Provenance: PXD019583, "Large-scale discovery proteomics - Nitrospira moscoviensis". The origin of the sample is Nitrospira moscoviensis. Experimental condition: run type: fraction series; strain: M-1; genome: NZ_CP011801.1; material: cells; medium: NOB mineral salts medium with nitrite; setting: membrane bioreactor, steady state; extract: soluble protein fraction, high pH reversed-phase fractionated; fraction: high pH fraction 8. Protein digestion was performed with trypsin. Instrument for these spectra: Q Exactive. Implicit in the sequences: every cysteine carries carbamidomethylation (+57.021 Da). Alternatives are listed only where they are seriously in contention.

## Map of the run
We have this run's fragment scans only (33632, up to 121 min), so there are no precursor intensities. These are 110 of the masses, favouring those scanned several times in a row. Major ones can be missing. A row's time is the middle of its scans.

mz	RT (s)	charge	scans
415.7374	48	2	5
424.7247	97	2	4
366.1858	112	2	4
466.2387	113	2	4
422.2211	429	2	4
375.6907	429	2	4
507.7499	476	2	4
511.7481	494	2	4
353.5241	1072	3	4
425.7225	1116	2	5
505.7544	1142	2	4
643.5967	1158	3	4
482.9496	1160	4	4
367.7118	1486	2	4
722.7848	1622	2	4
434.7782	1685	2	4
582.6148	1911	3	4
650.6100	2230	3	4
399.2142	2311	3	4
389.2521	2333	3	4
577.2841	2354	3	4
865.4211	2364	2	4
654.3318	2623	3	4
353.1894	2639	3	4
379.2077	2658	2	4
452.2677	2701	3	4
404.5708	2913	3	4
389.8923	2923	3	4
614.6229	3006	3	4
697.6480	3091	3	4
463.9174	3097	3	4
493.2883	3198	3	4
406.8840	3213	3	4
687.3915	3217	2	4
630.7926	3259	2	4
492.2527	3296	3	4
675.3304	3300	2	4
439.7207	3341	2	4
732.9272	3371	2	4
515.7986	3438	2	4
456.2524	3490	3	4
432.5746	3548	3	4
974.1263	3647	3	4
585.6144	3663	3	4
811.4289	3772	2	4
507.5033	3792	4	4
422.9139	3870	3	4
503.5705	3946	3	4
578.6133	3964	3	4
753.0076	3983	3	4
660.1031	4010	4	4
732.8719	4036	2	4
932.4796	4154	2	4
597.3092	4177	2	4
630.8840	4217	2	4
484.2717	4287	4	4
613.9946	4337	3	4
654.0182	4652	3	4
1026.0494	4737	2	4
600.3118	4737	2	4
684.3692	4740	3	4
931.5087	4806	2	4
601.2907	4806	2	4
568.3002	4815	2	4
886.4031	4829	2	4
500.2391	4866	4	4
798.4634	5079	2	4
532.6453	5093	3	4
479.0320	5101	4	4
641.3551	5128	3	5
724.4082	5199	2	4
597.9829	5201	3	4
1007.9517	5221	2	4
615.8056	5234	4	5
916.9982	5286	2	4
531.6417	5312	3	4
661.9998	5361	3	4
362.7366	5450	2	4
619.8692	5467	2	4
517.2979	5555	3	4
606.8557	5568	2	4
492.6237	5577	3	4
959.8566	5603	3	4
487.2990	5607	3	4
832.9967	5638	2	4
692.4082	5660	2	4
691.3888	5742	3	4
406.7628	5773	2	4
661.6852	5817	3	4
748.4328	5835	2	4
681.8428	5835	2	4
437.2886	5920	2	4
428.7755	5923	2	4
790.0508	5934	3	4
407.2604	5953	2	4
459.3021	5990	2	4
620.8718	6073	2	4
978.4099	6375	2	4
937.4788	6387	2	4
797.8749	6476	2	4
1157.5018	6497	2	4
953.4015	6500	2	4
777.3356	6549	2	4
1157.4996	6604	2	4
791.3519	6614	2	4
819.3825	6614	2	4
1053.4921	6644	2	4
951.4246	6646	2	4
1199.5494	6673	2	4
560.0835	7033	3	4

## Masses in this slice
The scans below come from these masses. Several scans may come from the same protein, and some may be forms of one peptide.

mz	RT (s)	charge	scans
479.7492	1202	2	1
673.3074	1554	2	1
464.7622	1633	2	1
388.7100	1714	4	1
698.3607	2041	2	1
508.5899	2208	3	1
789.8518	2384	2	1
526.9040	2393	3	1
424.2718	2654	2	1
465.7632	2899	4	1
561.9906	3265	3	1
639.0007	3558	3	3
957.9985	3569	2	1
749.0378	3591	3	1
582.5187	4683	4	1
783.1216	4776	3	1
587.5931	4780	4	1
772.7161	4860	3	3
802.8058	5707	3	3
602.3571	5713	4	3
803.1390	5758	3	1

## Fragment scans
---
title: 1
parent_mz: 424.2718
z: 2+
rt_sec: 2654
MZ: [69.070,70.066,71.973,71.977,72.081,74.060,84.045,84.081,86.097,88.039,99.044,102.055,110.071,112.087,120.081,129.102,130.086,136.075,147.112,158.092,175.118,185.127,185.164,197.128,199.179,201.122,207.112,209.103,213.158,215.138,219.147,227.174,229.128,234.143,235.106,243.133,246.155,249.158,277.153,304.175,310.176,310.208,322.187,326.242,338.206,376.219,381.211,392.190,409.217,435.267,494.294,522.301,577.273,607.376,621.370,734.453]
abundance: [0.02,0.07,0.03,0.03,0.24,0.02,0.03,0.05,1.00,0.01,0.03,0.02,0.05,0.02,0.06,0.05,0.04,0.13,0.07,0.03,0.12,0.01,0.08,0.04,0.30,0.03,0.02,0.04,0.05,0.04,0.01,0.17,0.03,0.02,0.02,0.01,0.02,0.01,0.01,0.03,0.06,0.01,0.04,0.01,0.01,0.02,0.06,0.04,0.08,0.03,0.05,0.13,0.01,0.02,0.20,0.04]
Candidates, best first:
1. LLVIYAR, 0.95
Annotated peaks: immonium L/I 86.097; a2+ 199.179; immonium V 72.081; y5+ 621.370; b2+ 227.174; immonium Y 136.075; y4+ 522.301; y1+ 175.118; y3+ 409.217; internal-LV-CO 185.164; internal-LV 213.158; y3-NH3+ 392.190; y6+ 734.453; y1-NH3+ 158.092; y2-NH3+ 229.128; internal-YA-CO 207.112; y2+ 246.155; immonium R-NH3 112.087; internal-YA 235.106; internal-VIY 376.219; internal-IY-CO 249.158; internal-IY 277.153; b3+ 326.242

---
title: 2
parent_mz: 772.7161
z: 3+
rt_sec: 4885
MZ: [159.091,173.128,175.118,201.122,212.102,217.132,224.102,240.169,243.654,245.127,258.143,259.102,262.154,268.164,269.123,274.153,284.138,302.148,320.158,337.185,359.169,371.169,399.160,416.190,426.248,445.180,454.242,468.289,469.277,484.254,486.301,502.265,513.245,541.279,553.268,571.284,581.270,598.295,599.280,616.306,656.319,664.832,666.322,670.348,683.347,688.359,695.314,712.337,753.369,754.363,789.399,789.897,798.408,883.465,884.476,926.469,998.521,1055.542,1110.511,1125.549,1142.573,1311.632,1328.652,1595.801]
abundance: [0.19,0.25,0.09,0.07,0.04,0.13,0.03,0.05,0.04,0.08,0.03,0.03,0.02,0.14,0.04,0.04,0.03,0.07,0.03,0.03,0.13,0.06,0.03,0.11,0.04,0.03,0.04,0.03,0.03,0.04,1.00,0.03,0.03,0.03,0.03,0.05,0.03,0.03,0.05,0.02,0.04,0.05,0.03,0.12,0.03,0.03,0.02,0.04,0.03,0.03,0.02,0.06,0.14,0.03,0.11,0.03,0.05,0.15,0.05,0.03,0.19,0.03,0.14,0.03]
Candidates, best first: no reliable match

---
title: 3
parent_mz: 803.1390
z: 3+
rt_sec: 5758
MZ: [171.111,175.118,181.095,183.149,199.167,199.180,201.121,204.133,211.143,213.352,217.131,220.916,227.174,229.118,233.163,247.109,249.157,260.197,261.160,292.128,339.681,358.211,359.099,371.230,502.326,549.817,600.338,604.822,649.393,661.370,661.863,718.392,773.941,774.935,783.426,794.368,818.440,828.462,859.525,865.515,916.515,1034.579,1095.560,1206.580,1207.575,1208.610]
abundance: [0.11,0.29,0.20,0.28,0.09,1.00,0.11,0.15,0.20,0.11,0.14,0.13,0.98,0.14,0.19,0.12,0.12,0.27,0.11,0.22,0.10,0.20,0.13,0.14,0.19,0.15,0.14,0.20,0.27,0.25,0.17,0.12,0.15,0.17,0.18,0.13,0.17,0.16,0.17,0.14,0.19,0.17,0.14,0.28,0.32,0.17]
Candidates, best first: no confident match

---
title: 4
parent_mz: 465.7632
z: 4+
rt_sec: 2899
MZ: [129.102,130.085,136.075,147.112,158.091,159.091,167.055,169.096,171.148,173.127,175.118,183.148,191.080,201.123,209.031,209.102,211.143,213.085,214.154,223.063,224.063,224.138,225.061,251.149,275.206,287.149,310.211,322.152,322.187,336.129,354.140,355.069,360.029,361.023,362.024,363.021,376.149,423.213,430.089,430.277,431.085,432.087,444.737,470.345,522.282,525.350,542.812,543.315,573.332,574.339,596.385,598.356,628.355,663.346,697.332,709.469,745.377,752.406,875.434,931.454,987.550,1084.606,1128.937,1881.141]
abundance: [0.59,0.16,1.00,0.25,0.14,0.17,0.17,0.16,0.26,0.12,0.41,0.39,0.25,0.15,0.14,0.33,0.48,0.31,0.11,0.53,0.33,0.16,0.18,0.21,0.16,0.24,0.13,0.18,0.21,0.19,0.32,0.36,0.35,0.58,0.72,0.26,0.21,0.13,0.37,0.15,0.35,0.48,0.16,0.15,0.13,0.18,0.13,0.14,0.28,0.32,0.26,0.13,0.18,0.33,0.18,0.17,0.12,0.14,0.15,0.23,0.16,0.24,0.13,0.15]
Candidates, best first:
1. LSEHPIVPDYLAHIKK, 0.99
Annotated peaks: immonium Y 136.075; y1-H2O+ 129.102; y5+ 596.385; y1+ 147.112; y9+ 1084.606; y4+ 525.350; y6+ 709.469; y1-NH3+ 130.085; y2+ 275.206; y8+ 987.550; b2+ 201.123; y9++ isotope 543.315; y9++ 542.812; a2+ 173.127

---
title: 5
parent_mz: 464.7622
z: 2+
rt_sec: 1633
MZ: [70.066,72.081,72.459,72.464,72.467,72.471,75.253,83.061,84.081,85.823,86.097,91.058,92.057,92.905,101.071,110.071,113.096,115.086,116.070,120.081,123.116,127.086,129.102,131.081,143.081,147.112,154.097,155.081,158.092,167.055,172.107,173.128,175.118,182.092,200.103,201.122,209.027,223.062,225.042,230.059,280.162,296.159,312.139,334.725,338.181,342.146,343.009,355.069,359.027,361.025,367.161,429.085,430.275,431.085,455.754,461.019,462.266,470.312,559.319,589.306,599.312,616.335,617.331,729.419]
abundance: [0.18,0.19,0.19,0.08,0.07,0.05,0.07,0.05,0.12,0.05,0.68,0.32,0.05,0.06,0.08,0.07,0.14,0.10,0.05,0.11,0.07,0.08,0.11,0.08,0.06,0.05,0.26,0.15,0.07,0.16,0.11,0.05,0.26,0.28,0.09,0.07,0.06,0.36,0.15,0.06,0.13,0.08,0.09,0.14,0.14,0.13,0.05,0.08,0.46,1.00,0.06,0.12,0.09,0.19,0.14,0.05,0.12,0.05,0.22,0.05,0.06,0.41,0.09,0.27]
Candidates, best first:
1. QALGPSSLR, 0.99
Annotated peaks: immonium L/I 86.097; y6+ 616.335; b2-H2O+ 182.092; y7+ 729.419; y1+ 175.118; y5+ 559.319; immonium P 70.066; precursor-H2O++ 455.754; y5++ 280.162; y4+ 462.266; a2+ 172.107; b2+ 200.103; a1+ 101.071; b3-NH3+ 296.159; y1-NH3+ 158.092; y6-NH3+ 599.312

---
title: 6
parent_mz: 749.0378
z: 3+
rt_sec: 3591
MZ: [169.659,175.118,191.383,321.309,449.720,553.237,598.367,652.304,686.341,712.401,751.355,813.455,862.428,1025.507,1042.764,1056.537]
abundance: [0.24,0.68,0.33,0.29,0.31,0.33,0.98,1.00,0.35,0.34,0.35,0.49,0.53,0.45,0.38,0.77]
Candidates, best first:
1. ETQHGVPLYYGDATNPNVLR with an M+1 precursor, 0.90
Annotated peaks: b6+ 652.304; y5+ 598.367; y10+ 1056.537; y1+ 175.118; b8+ 862.428; y7+ 813.455; b9+ 1025.507; y6+ 712.401; b5+ 553.237

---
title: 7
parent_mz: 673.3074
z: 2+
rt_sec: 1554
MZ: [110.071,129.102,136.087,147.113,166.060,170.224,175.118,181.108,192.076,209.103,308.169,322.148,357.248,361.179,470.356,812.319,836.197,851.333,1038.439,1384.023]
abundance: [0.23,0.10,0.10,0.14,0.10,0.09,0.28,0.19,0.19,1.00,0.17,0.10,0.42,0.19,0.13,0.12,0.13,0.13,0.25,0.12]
Candidates, best first:
1. AHVGIGYDGDADR, 0.90
Annotated peaks: b2+ 209.103; y1+ 175.118; y10+ 1038.439; immonium H 110.071; a2+ 181.108; y3+ 361.179; b3+ 308.169; y8-NH3+ 851.333

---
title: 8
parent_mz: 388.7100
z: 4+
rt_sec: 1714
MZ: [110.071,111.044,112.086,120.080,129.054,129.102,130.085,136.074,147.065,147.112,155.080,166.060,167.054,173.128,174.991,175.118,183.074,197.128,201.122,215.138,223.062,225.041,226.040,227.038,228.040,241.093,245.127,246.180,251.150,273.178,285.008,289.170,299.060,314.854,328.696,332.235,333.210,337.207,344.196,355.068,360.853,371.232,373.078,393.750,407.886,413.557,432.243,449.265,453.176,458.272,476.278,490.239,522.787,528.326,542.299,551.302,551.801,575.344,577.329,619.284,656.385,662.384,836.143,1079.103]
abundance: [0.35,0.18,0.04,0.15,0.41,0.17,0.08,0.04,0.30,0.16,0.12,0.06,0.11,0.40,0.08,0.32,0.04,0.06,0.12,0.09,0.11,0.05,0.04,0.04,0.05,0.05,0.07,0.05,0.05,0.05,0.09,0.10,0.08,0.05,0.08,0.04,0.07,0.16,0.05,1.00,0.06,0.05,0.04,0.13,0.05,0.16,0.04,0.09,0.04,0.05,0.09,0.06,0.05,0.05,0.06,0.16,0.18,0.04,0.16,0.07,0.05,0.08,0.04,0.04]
Candidates, best first:
1. EAIHGEEIQTLRR, 0.99
Annotated peaks: immonium H 110.071; y1+ 175.118; y9++ isotope 551.801; y10+++ 413.557; y9++ 551.302; y5++ 337.207; y6++ 393.750; y7-H2O++ 449.265; y5-NH3++ 328.696; b6-H2O+ 619.284; b5-H2O+ 490.239; y9-H2O++ 542.299; y8++ 522.787; y4-NH3+ 528.326; y4++ 273.178; y5-NH3+ 656.385; y7++ 458.272; b2-H2O+ 183.074; immonium R-NH3 112.086

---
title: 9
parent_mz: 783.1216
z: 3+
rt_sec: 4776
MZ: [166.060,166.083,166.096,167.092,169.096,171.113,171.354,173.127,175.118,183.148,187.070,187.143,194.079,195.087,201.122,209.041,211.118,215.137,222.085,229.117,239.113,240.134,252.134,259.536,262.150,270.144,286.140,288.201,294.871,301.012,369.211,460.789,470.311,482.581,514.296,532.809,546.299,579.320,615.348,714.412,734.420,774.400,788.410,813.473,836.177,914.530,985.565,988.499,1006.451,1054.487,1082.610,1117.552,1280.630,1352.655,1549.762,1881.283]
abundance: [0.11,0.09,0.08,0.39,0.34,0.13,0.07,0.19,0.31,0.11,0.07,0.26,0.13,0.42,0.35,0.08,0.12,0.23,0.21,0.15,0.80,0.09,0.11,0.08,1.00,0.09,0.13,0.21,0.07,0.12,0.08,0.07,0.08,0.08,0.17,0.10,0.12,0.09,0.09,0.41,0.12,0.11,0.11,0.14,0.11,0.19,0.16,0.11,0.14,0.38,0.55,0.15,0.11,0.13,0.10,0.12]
Candidates, best first:
1. EKKPLSALVADLPATVVTPEIR, 0.90
Annotated peaks: y10+ 1082.610; y6+ 714.412; y1+ 175.118; y2+ 288.201; y8+ 914.530; y4+ 514.296; y9+ 985.565; y7+ 813.473; internal-VAD 286.140; internal-PAT-H2O 252.134; y10-H2O++ 532.809; y5+ 615.348; internal-PAT 270.144; b2-H2O+ 240.134; b3-NH3+ 369.211

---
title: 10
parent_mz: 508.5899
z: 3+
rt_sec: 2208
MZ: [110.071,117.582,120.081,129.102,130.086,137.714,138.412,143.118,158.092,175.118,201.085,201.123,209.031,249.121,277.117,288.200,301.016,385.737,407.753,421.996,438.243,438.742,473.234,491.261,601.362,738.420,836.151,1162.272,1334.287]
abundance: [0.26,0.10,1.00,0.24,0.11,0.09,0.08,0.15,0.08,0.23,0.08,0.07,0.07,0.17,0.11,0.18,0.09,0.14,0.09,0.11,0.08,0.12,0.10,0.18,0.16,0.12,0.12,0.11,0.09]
Candidates, best first:
1. FEAVSDHHLAEIR, 0.99
Annotated peaks: immonium F 120.081; immonium H 110.071; y1+ 175.118; y2+ 288.200; a2+ 249.121; y5+ 601.362; y6+ 738.420; b2+ 277.117; y7++ 438.243; internal-EA 201.085; y1-NH3+ 158.092

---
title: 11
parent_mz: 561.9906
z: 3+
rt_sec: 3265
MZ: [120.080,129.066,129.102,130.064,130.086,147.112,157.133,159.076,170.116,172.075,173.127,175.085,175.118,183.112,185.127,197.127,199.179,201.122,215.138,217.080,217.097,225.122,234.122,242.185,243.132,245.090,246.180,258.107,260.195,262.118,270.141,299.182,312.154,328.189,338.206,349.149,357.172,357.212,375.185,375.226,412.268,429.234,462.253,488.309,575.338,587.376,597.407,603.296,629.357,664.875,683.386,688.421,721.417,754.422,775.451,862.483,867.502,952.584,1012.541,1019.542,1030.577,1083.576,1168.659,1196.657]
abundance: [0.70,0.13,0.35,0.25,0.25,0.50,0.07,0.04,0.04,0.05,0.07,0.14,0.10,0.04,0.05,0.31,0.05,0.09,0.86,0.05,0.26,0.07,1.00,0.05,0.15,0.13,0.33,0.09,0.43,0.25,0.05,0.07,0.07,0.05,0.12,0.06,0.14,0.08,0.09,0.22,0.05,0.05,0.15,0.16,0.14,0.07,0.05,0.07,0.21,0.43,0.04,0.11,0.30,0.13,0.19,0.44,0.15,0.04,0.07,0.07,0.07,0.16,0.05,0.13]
Candidates, best first:
1. EILAARPGSTIISEVK, 0.98
Annotated peaks: a2+ 215.138; y1+ 147.112; y13++ 664.875; y1-H2O+ 129.102; y2+ 246.180; y14++ 721.417; y1-NH3+ 130.086; y3+ 375.226; y12++ 629.357; y4+ 462.253; b2+ 243.132; y5+ 575.338; b3-H2O+ 338.206; y6+ 688.421; y3-H2O+ 357.212; b2-H2O+ 225.122; internal-AAR 299.182; y10+ 1030.577; internal-ISEV 429.234; y11-H2O+ 1168.659

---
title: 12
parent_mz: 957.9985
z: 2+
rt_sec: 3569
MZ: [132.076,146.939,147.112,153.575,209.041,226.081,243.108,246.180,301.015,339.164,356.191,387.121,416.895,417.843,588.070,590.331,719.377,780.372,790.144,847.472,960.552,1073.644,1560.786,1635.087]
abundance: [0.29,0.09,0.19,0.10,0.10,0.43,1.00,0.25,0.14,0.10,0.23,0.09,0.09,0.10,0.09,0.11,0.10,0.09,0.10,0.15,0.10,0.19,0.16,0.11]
Candidates, best first:
1. NQLGENADLLKENMVVK, 0.99
Annotated peaks: b2+ 243.108; b2-NH3+ 226.081; y2+ 246.180; b3+ 356.191; y9+ 1073.644; y1+ 147.112; y7+ 847.472; y5+ 590.331; y6+ 719.377; b3-NH3+ 339.164; y8+ 960.552

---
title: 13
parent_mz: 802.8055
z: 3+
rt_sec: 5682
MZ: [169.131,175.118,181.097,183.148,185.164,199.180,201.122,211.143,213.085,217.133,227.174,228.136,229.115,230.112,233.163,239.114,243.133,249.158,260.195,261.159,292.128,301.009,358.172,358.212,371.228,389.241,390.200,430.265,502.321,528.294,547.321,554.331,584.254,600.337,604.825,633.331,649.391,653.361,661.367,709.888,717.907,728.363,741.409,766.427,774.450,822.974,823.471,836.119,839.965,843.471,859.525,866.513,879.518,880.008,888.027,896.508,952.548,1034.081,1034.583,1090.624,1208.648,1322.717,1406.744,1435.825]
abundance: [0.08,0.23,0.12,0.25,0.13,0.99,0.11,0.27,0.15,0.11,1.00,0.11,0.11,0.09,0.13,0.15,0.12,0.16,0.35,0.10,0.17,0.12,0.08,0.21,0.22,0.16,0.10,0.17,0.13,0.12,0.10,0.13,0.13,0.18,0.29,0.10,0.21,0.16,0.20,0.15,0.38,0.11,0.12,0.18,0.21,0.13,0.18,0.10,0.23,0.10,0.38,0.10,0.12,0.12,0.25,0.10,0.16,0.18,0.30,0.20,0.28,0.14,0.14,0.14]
Candidates, best first:
1. ILIYEHRPIAVELPIFIELK, 0.99
Annotated peaks: b2+ 227.174; a2+ 199.180; b12++ 717.907; y7+ 859.525; y2+ 260.195; y17++ isotope 1034.583; internal-PI 211.143; y15++ 888.027; internal-PI-CO 183.148; y3-H2O+ 371.228; y5+ 649.391; internal-PIF 358.212; b13++ 774.450; y18++ 1090.624; internal-PIFIE 600.337; y17++ 1034.081; b14++ isotope 823.471; y7++ 430.265; y16++ 952.548; y3+ 389.241; internal-IF-CO 233.163; y4+ 502.321; b14++ 822.974; internal-EL 243.133; b15++ 879.518; internal-FIE 390.200; internal-IF 261.159

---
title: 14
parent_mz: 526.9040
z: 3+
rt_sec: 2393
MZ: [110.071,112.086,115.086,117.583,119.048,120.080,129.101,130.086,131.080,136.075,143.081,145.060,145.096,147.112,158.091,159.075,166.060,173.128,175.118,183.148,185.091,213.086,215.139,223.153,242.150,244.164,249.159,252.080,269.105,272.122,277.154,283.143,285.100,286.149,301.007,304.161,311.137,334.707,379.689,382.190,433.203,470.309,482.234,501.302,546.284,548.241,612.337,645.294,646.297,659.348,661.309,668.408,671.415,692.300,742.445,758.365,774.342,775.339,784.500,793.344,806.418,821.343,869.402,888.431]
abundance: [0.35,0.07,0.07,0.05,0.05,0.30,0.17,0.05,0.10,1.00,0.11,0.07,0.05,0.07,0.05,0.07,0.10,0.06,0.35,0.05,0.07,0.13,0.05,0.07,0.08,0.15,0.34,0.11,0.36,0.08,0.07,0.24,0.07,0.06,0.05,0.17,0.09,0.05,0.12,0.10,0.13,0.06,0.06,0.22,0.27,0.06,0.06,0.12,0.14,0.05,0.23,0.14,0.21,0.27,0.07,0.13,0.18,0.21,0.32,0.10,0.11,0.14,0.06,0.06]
Candidates, best first:
1. SGERFDEPDLEER, 0.99
Annotated peaks: y1+ 175.118; immonium F 120.080; b6+ 692.300; y4+ 546.284; y5+ 661.309; y2+ 304.161; b7+ 821.343; y6+ 758.365; y3+ 433.203; y6++ 379.689; a7+ 793.344; immonium R-NH3 112.086; b2+ 145.060; internal-ERFD 548.241; y7-H2O+ 869.402; y2-H2O+ 286.149; y1-NH3+ 158.091

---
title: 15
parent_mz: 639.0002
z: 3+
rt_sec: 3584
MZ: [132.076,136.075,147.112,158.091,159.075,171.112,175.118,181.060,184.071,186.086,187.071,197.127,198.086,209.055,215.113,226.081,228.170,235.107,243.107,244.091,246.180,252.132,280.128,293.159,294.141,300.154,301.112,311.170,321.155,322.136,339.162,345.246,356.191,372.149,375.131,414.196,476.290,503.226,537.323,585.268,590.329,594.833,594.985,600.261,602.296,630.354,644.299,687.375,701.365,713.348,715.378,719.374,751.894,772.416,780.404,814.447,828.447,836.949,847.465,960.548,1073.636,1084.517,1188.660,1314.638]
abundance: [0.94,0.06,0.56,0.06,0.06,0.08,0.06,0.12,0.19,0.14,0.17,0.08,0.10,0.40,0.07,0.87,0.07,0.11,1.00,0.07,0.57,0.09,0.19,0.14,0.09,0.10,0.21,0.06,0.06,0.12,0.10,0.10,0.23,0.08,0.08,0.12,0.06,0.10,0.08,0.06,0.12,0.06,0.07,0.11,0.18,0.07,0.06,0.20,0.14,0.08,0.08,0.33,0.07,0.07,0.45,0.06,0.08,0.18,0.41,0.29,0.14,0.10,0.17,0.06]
Same neutral mass as scan 12, in a different charge state and at about the same time. The peaks in common include that scan's b3+, y1+, y2+, y5+, y6+, y7+, y8+ and y9+.
Candidates, best first:
1. NQLGENADLLKENMVVK, 0.99
Annotated peaks: b2+ 243.107; b2-NH3+ 226.081; y2+ 246.180; y1+ 147.112; y14++ 780.404; y7+ 847.465; y6+ 719.374; y8+ 960.548; b3+ 356.191; internal-GEN 301.112; y12++ 687.375; y15++ 836.949; y10+ 1188.660; internal-GE 187.071; internal-NA 186.086; y6-H2O+ 701.365; y9+ 1073.636; internal-LGEN 414.196; y5+ 590.329; internal-LGE 300.154; b3-NH3+ 339.162; y3+ 345.246; internal-KENM 503.226; internal-LG 171.112; y9++ 537.323; internal-GENA 372.149; internal-ENM 375.131; y2-H2O+ 228.170; a2+ 215.113; internal-EN 244.091; y11++ 630.354; y13++ 751.894; y4+ 476.290; y10++ 594.833; internal-GE-CO 159.075; internal-NA-CO 158.091

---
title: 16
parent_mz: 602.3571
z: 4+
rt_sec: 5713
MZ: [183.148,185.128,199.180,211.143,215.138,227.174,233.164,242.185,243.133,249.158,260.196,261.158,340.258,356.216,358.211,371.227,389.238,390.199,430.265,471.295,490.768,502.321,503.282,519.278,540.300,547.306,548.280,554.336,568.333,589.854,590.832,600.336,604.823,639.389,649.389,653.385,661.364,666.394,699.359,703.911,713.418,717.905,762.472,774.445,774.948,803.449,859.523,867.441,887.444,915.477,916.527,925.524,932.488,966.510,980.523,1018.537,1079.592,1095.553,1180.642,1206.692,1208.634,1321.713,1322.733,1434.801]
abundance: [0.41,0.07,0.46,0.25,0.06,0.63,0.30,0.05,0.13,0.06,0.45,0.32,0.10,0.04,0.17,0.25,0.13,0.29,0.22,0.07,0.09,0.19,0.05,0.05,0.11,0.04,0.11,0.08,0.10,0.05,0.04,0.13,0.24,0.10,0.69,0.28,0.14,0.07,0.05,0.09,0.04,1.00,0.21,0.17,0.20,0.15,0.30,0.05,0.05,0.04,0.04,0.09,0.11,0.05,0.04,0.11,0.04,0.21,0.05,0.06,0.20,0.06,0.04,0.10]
The same neutral mass as scan 13, at another charge. Shared peaks include scan 13's b12++, b13++, y2+, y3+, y4+, y5+, y7+ and y7++.
Candidates, best first:
1. ILIYEHRPIAVELPIFIELK, 0.99
Annotated peaks: b12++ 717.905; y5+ 649.389; b2+ 227.174; a2+ 199.180; y2+ 260.196; internal-PI-CO 183.148; internal-IF 261.158; internal-IF-CO 233.164; y7+ 859.523; internal-FIE 390.199; b11++ 653.385; y3-H2O+ 371.227; internal-PI 211.143; y7++ 430.265; y6+ 762.472; b13++ isotope 774.948; y4+ 502.321; b13++ 774.445; internal-PIF 358.211; internal-PIFIE 600.336; y3+ 389.238; internal-EL 243.133; b9++ 568.333; b3+ 340.258; b12+ 1434.801; b7+ 925.524; internal-LPIF 471.295; internal-IA 185.128; b10+ 1206.692; internal-EL-CO 215.138; y2-H2O+ 242.185; internal-LIYE 519.278; b8-NH3++ 503.282; internal-IEL 356.216; internal-PIFIEL 713.418

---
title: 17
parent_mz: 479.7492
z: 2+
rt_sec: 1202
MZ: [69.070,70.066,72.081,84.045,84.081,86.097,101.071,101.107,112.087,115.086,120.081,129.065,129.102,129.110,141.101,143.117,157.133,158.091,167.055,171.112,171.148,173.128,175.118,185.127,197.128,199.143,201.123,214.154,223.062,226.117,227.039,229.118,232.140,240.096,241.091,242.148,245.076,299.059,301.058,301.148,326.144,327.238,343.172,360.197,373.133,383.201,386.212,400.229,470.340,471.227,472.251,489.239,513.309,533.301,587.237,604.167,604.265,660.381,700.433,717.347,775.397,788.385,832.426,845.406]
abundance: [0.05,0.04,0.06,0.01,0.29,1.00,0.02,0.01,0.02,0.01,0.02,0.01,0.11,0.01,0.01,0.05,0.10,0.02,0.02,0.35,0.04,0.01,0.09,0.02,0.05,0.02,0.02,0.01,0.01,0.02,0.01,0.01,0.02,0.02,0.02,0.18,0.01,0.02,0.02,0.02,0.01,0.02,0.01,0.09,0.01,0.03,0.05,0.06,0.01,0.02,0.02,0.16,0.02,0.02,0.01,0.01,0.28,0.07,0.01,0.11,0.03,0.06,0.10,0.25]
Candidates, best first:
1. IGAIDEQGR, 0.99
Annotated peaks: immonium L/I 86.097; b2+ 171.112; y5+ 604.265; y8+ 845.406; b3+ 242.148; y4+ 489.239; y6+ 717.347; internal-AI-CO 157.133; y3+ 360.197; y1+ 175.118; y7+ 788.385; a2+ 143.117; immonium Q 101.071; internal-AI 185.127; y4-H2O+ 471.227; immonium R-NH3 112.087; y2+ 232.140; y1-NH3+ 158.091; internal-ID-CO 201.123; y3-NH3+ 343.172; internal-GA 129.065; internal-ID 229.118; internal-DE 245.076; a3+ 214.154; y5-NH3+ 587.237; internal-DEQ 373.133; immonium E-H2O 84.045

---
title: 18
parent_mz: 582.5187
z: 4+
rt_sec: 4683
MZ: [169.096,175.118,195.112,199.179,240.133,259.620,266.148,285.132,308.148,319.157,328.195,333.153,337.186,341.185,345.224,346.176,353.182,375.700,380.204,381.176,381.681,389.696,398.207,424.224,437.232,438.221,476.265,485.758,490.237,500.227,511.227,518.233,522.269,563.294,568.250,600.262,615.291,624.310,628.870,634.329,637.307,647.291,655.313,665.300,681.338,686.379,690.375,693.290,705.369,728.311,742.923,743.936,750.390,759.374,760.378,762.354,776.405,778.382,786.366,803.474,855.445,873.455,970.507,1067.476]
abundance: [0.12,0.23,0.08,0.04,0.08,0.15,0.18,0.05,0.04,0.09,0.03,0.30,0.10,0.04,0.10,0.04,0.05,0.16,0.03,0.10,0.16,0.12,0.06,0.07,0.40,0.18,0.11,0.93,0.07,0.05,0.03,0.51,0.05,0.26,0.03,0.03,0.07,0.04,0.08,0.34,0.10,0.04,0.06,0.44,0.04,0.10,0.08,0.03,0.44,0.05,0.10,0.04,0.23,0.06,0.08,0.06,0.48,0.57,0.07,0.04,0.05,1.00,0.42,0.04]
Candidates, best first:
1. MKEEAAVLAGEMSGHMFFADR, 0.90
Annotated peaks: b4+ 518.233; b13-H2O++ 665.300; y1+ 175.118; b4++ 259.620; y5-H2O+ 637.307; y5-H2O++ 319.157; y4-H2O+ 490.237; y6+ 786.366; y5+ 655.313; b15-H2O++ 762.354; b7+ 759.374; y13++ 728.311; b4-H2O+ 500.227; y9+ 1067.476

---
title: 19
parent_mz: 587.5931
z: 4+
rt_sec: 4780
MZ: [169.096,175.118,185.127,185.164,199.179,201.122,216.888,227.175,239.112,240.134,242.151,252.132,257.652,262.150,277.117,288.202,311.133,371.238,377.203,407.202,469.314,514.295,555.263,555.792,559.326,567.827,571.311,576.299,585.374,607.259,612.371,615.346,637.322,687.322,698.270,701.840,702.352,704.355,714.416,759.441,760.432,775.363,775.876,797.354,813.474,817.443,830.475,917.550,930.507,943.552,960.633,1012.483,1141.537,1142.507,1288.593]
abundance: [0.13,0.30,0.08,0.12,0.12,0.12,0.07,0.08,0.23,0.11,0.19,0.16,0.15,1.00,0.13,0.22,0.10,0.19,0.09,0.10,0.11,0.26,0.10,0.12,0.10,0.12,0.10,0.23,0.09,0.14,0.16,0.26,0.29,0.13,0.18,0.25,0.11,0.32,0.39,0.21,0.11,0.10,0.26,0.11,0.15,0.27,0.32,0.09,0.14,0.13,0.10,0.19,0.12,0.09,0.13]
Same neutral mass as scan 9, in a different charge state and at about the same time. Recurring here: scan 9's y1+, y2+, y4+, y5+, y6+ and y7+.
Candidates, best first:
1. EKKPLSALVADLPATVVTPEIR, 0.90
Annotated peaks: y6+ 714.416; y1+ 175.118; y4+ 514.295; y5+ 615.346; y2+ 288.202; b15-NH3++ 759.441; b4++ 242.151; y7+ 813.474; y4++ 257.652; b11-H2O++ 567.827; b2-H2O+ 240.134; b18++ 917.550
Probably mixed in: KQELIFAILQAQTEK (3+, m/z 587.33): y3+ 377.203; y5+ 576.299; b5+ 612.371; y6+ 704.355; y7+ 817.443; b7+ 830.475; b8+ 943.552

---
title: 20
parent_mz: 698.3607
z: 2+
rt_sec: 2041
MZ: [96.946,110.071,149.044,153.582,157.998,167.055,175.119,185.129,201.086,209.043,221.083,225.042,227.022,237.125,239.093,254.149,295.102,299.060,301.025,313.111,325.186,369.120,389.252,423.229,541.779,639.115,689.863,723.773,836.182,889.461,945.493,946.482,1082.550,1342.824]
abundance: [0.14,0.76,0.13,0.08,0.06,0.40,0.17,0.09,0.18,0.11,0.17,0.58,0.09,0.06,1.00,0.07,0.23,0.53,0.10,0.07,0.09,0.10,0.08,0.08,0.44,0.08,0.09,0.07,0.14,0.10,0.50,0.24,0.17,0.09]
Candidates, best first:
1. EAIHGEEIQTLR, 0.90
Annotated peaks: immonium H 110.071; y8+ 945.493; y9++ 541.779; b2+ 201.086; y9+ 1082.550; y1+ 175.119; y3+ 389.252

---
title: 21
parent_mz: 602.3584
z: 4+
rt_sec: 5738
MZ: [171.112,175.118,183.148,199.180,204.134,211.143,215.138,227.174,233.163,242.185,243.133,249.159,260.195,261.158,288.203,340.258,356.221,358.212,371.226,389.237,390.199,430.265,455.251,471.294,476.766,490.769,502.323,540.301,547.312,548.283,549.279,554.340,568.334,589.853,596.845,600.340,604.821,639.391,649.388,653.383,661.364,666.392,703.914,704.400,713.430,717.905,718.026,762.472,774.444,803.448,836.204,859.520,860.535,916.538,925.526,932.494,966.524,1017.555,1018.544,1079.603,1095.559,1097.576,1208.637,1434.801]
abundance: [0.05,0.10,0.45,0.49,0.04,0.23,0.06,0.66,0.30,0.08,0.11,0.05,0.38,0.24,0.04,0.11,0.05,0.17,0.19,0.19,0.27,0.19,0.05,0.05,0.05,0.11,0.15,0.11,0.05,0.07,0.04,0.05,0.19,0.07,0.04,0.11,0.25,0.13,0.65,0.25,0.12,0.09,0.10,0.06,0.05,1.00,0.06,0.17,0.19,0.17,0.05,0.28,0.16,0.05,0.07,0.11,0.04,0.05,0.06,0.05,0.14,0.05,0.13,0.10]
The same precursor as scan 16 and at about the same time. Recurring here: scan 16's b13++, y2+, y3+, y4+, y5+, y6+, y7+ and y7++.
Candidates, best first:
1. ILIYEHRPIAVELPIFIELK, 0.99
Annotated peaks: b12++ 717.905; b2+ 227.174; y5+ 649.388; a2+ 199.180; internal-PI-CO 183.148; y2+ 260.195; internal-IF-CO 233.163; y7+ 859.520; internal-FIE 390.199; b11++ 653.383; internal-IF 261.158; internal-PI 211.143; y7++ 430.265; y3-H2O+ 371.226; b13++ 774.444; b9++ 568.334; y3+ 389.237; y6+ 762.472; internal-PIF 358.212; y4+ 502.323; b3+ 340.258; internal-EL 243.133; b12+ 1434.801; y2-H2O+ 242.185; b7+ 925.526; internal-EL-CO 215.138; internal-LPIF 471.294; internal-AV 171.112

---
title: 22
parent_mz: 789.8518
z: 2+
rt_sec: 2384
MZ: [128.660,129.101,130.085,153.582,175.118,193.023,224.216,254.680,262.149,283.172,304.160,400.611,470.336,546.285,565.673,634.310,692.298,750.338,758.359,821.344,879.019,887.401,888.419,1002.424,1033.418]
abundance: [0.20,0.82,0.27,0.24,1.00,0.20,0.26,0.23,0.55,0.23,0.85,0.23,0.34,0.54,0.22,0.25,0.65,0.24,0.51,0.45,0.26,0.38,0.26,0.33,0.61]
The same neutral mass as scan 14, at another charge and at about the same time. The peaks in common include scan 14's b6+, b7+, y1+, y2+, y4+ and y6+.
Candidates, best first:
1. SGERFDEPDLEER, 0.99
Annotated peaks: y1+ 175.118; y2+ 304.160; b6+ 692.298; b9+ 1033.418; y4+ 546.285; y6+ 758.359; b7+ 821.344; y7+ 887.401; y8+ 1002.424

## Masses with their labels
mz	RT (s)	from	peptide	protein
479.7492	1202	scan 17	IGAIDEQGR	manB
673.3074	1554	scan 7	AHVGIGYDGDADR	manB
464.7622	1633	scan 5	QALGPSSLR	manB
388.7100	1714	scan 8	EAIHGEEIQTLRR	manB
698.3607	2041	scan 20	EAIHGEEIQTLR	manB
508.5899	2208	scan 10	FEAVSDHHLAEIR	manB
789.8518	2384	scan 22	SGERFDEPDLEER	efp
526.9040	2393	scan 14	SGERFDEPDLEER	efp
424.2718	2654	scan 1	LLVIYAR	manB
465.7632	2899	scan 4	LSEHPIVPDYLAHIKK	manB
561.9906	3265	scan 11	EILAARPGSTIISEVK	manB
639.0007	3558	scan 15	NQLGENADLLKENMVVK	efp
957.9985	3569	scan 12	NQLGENADLLKENMVVK	efp
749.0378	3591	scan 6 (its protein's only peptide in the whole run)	ETQHGVPLYYGDATNPNVLR with an M+1 precursor	Putative Glutathione-regulated potassium-efflux system (A0A0K2GJ47) (rests on one peptide)
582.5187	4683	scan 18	MKEEAAVLAGEMSGHMFFADR	manB
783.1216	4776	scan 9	EKKPLSALVADLPATVVTPEIR	manB
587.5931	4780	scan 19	EKKPLSALVADLPATVVTPEIR	manB
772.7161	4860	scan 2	unassigned	-
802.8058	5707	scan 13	ILIYEHRPIAVELPIFIELK	efp
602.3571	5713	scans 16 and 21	ILIYEHRPIAVELPIFIELK	efp
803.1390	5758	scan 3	unassigned	-

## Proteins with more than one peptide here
- Scans 1, 4, 5, 7, 8, 9, 10, 11, 17, 18, 19 and 20: 11 peptides of Bifunctional Phosphomannomutase/phosphoglucomutase (manB, A0A0K2GFY5). These scans cover residues 114-126, 140-155, 227-248, 255-277, 307-327, 348-369, 396-404 and 438-450 of its 477 residues.
- Scans 12, 13, 14, 15, 16, 21 and 22: 3 peptides of Elongation factor P (efp, A0A0K2GC09). These scans cover residues 56-68 and 96-132 of its 186 residues.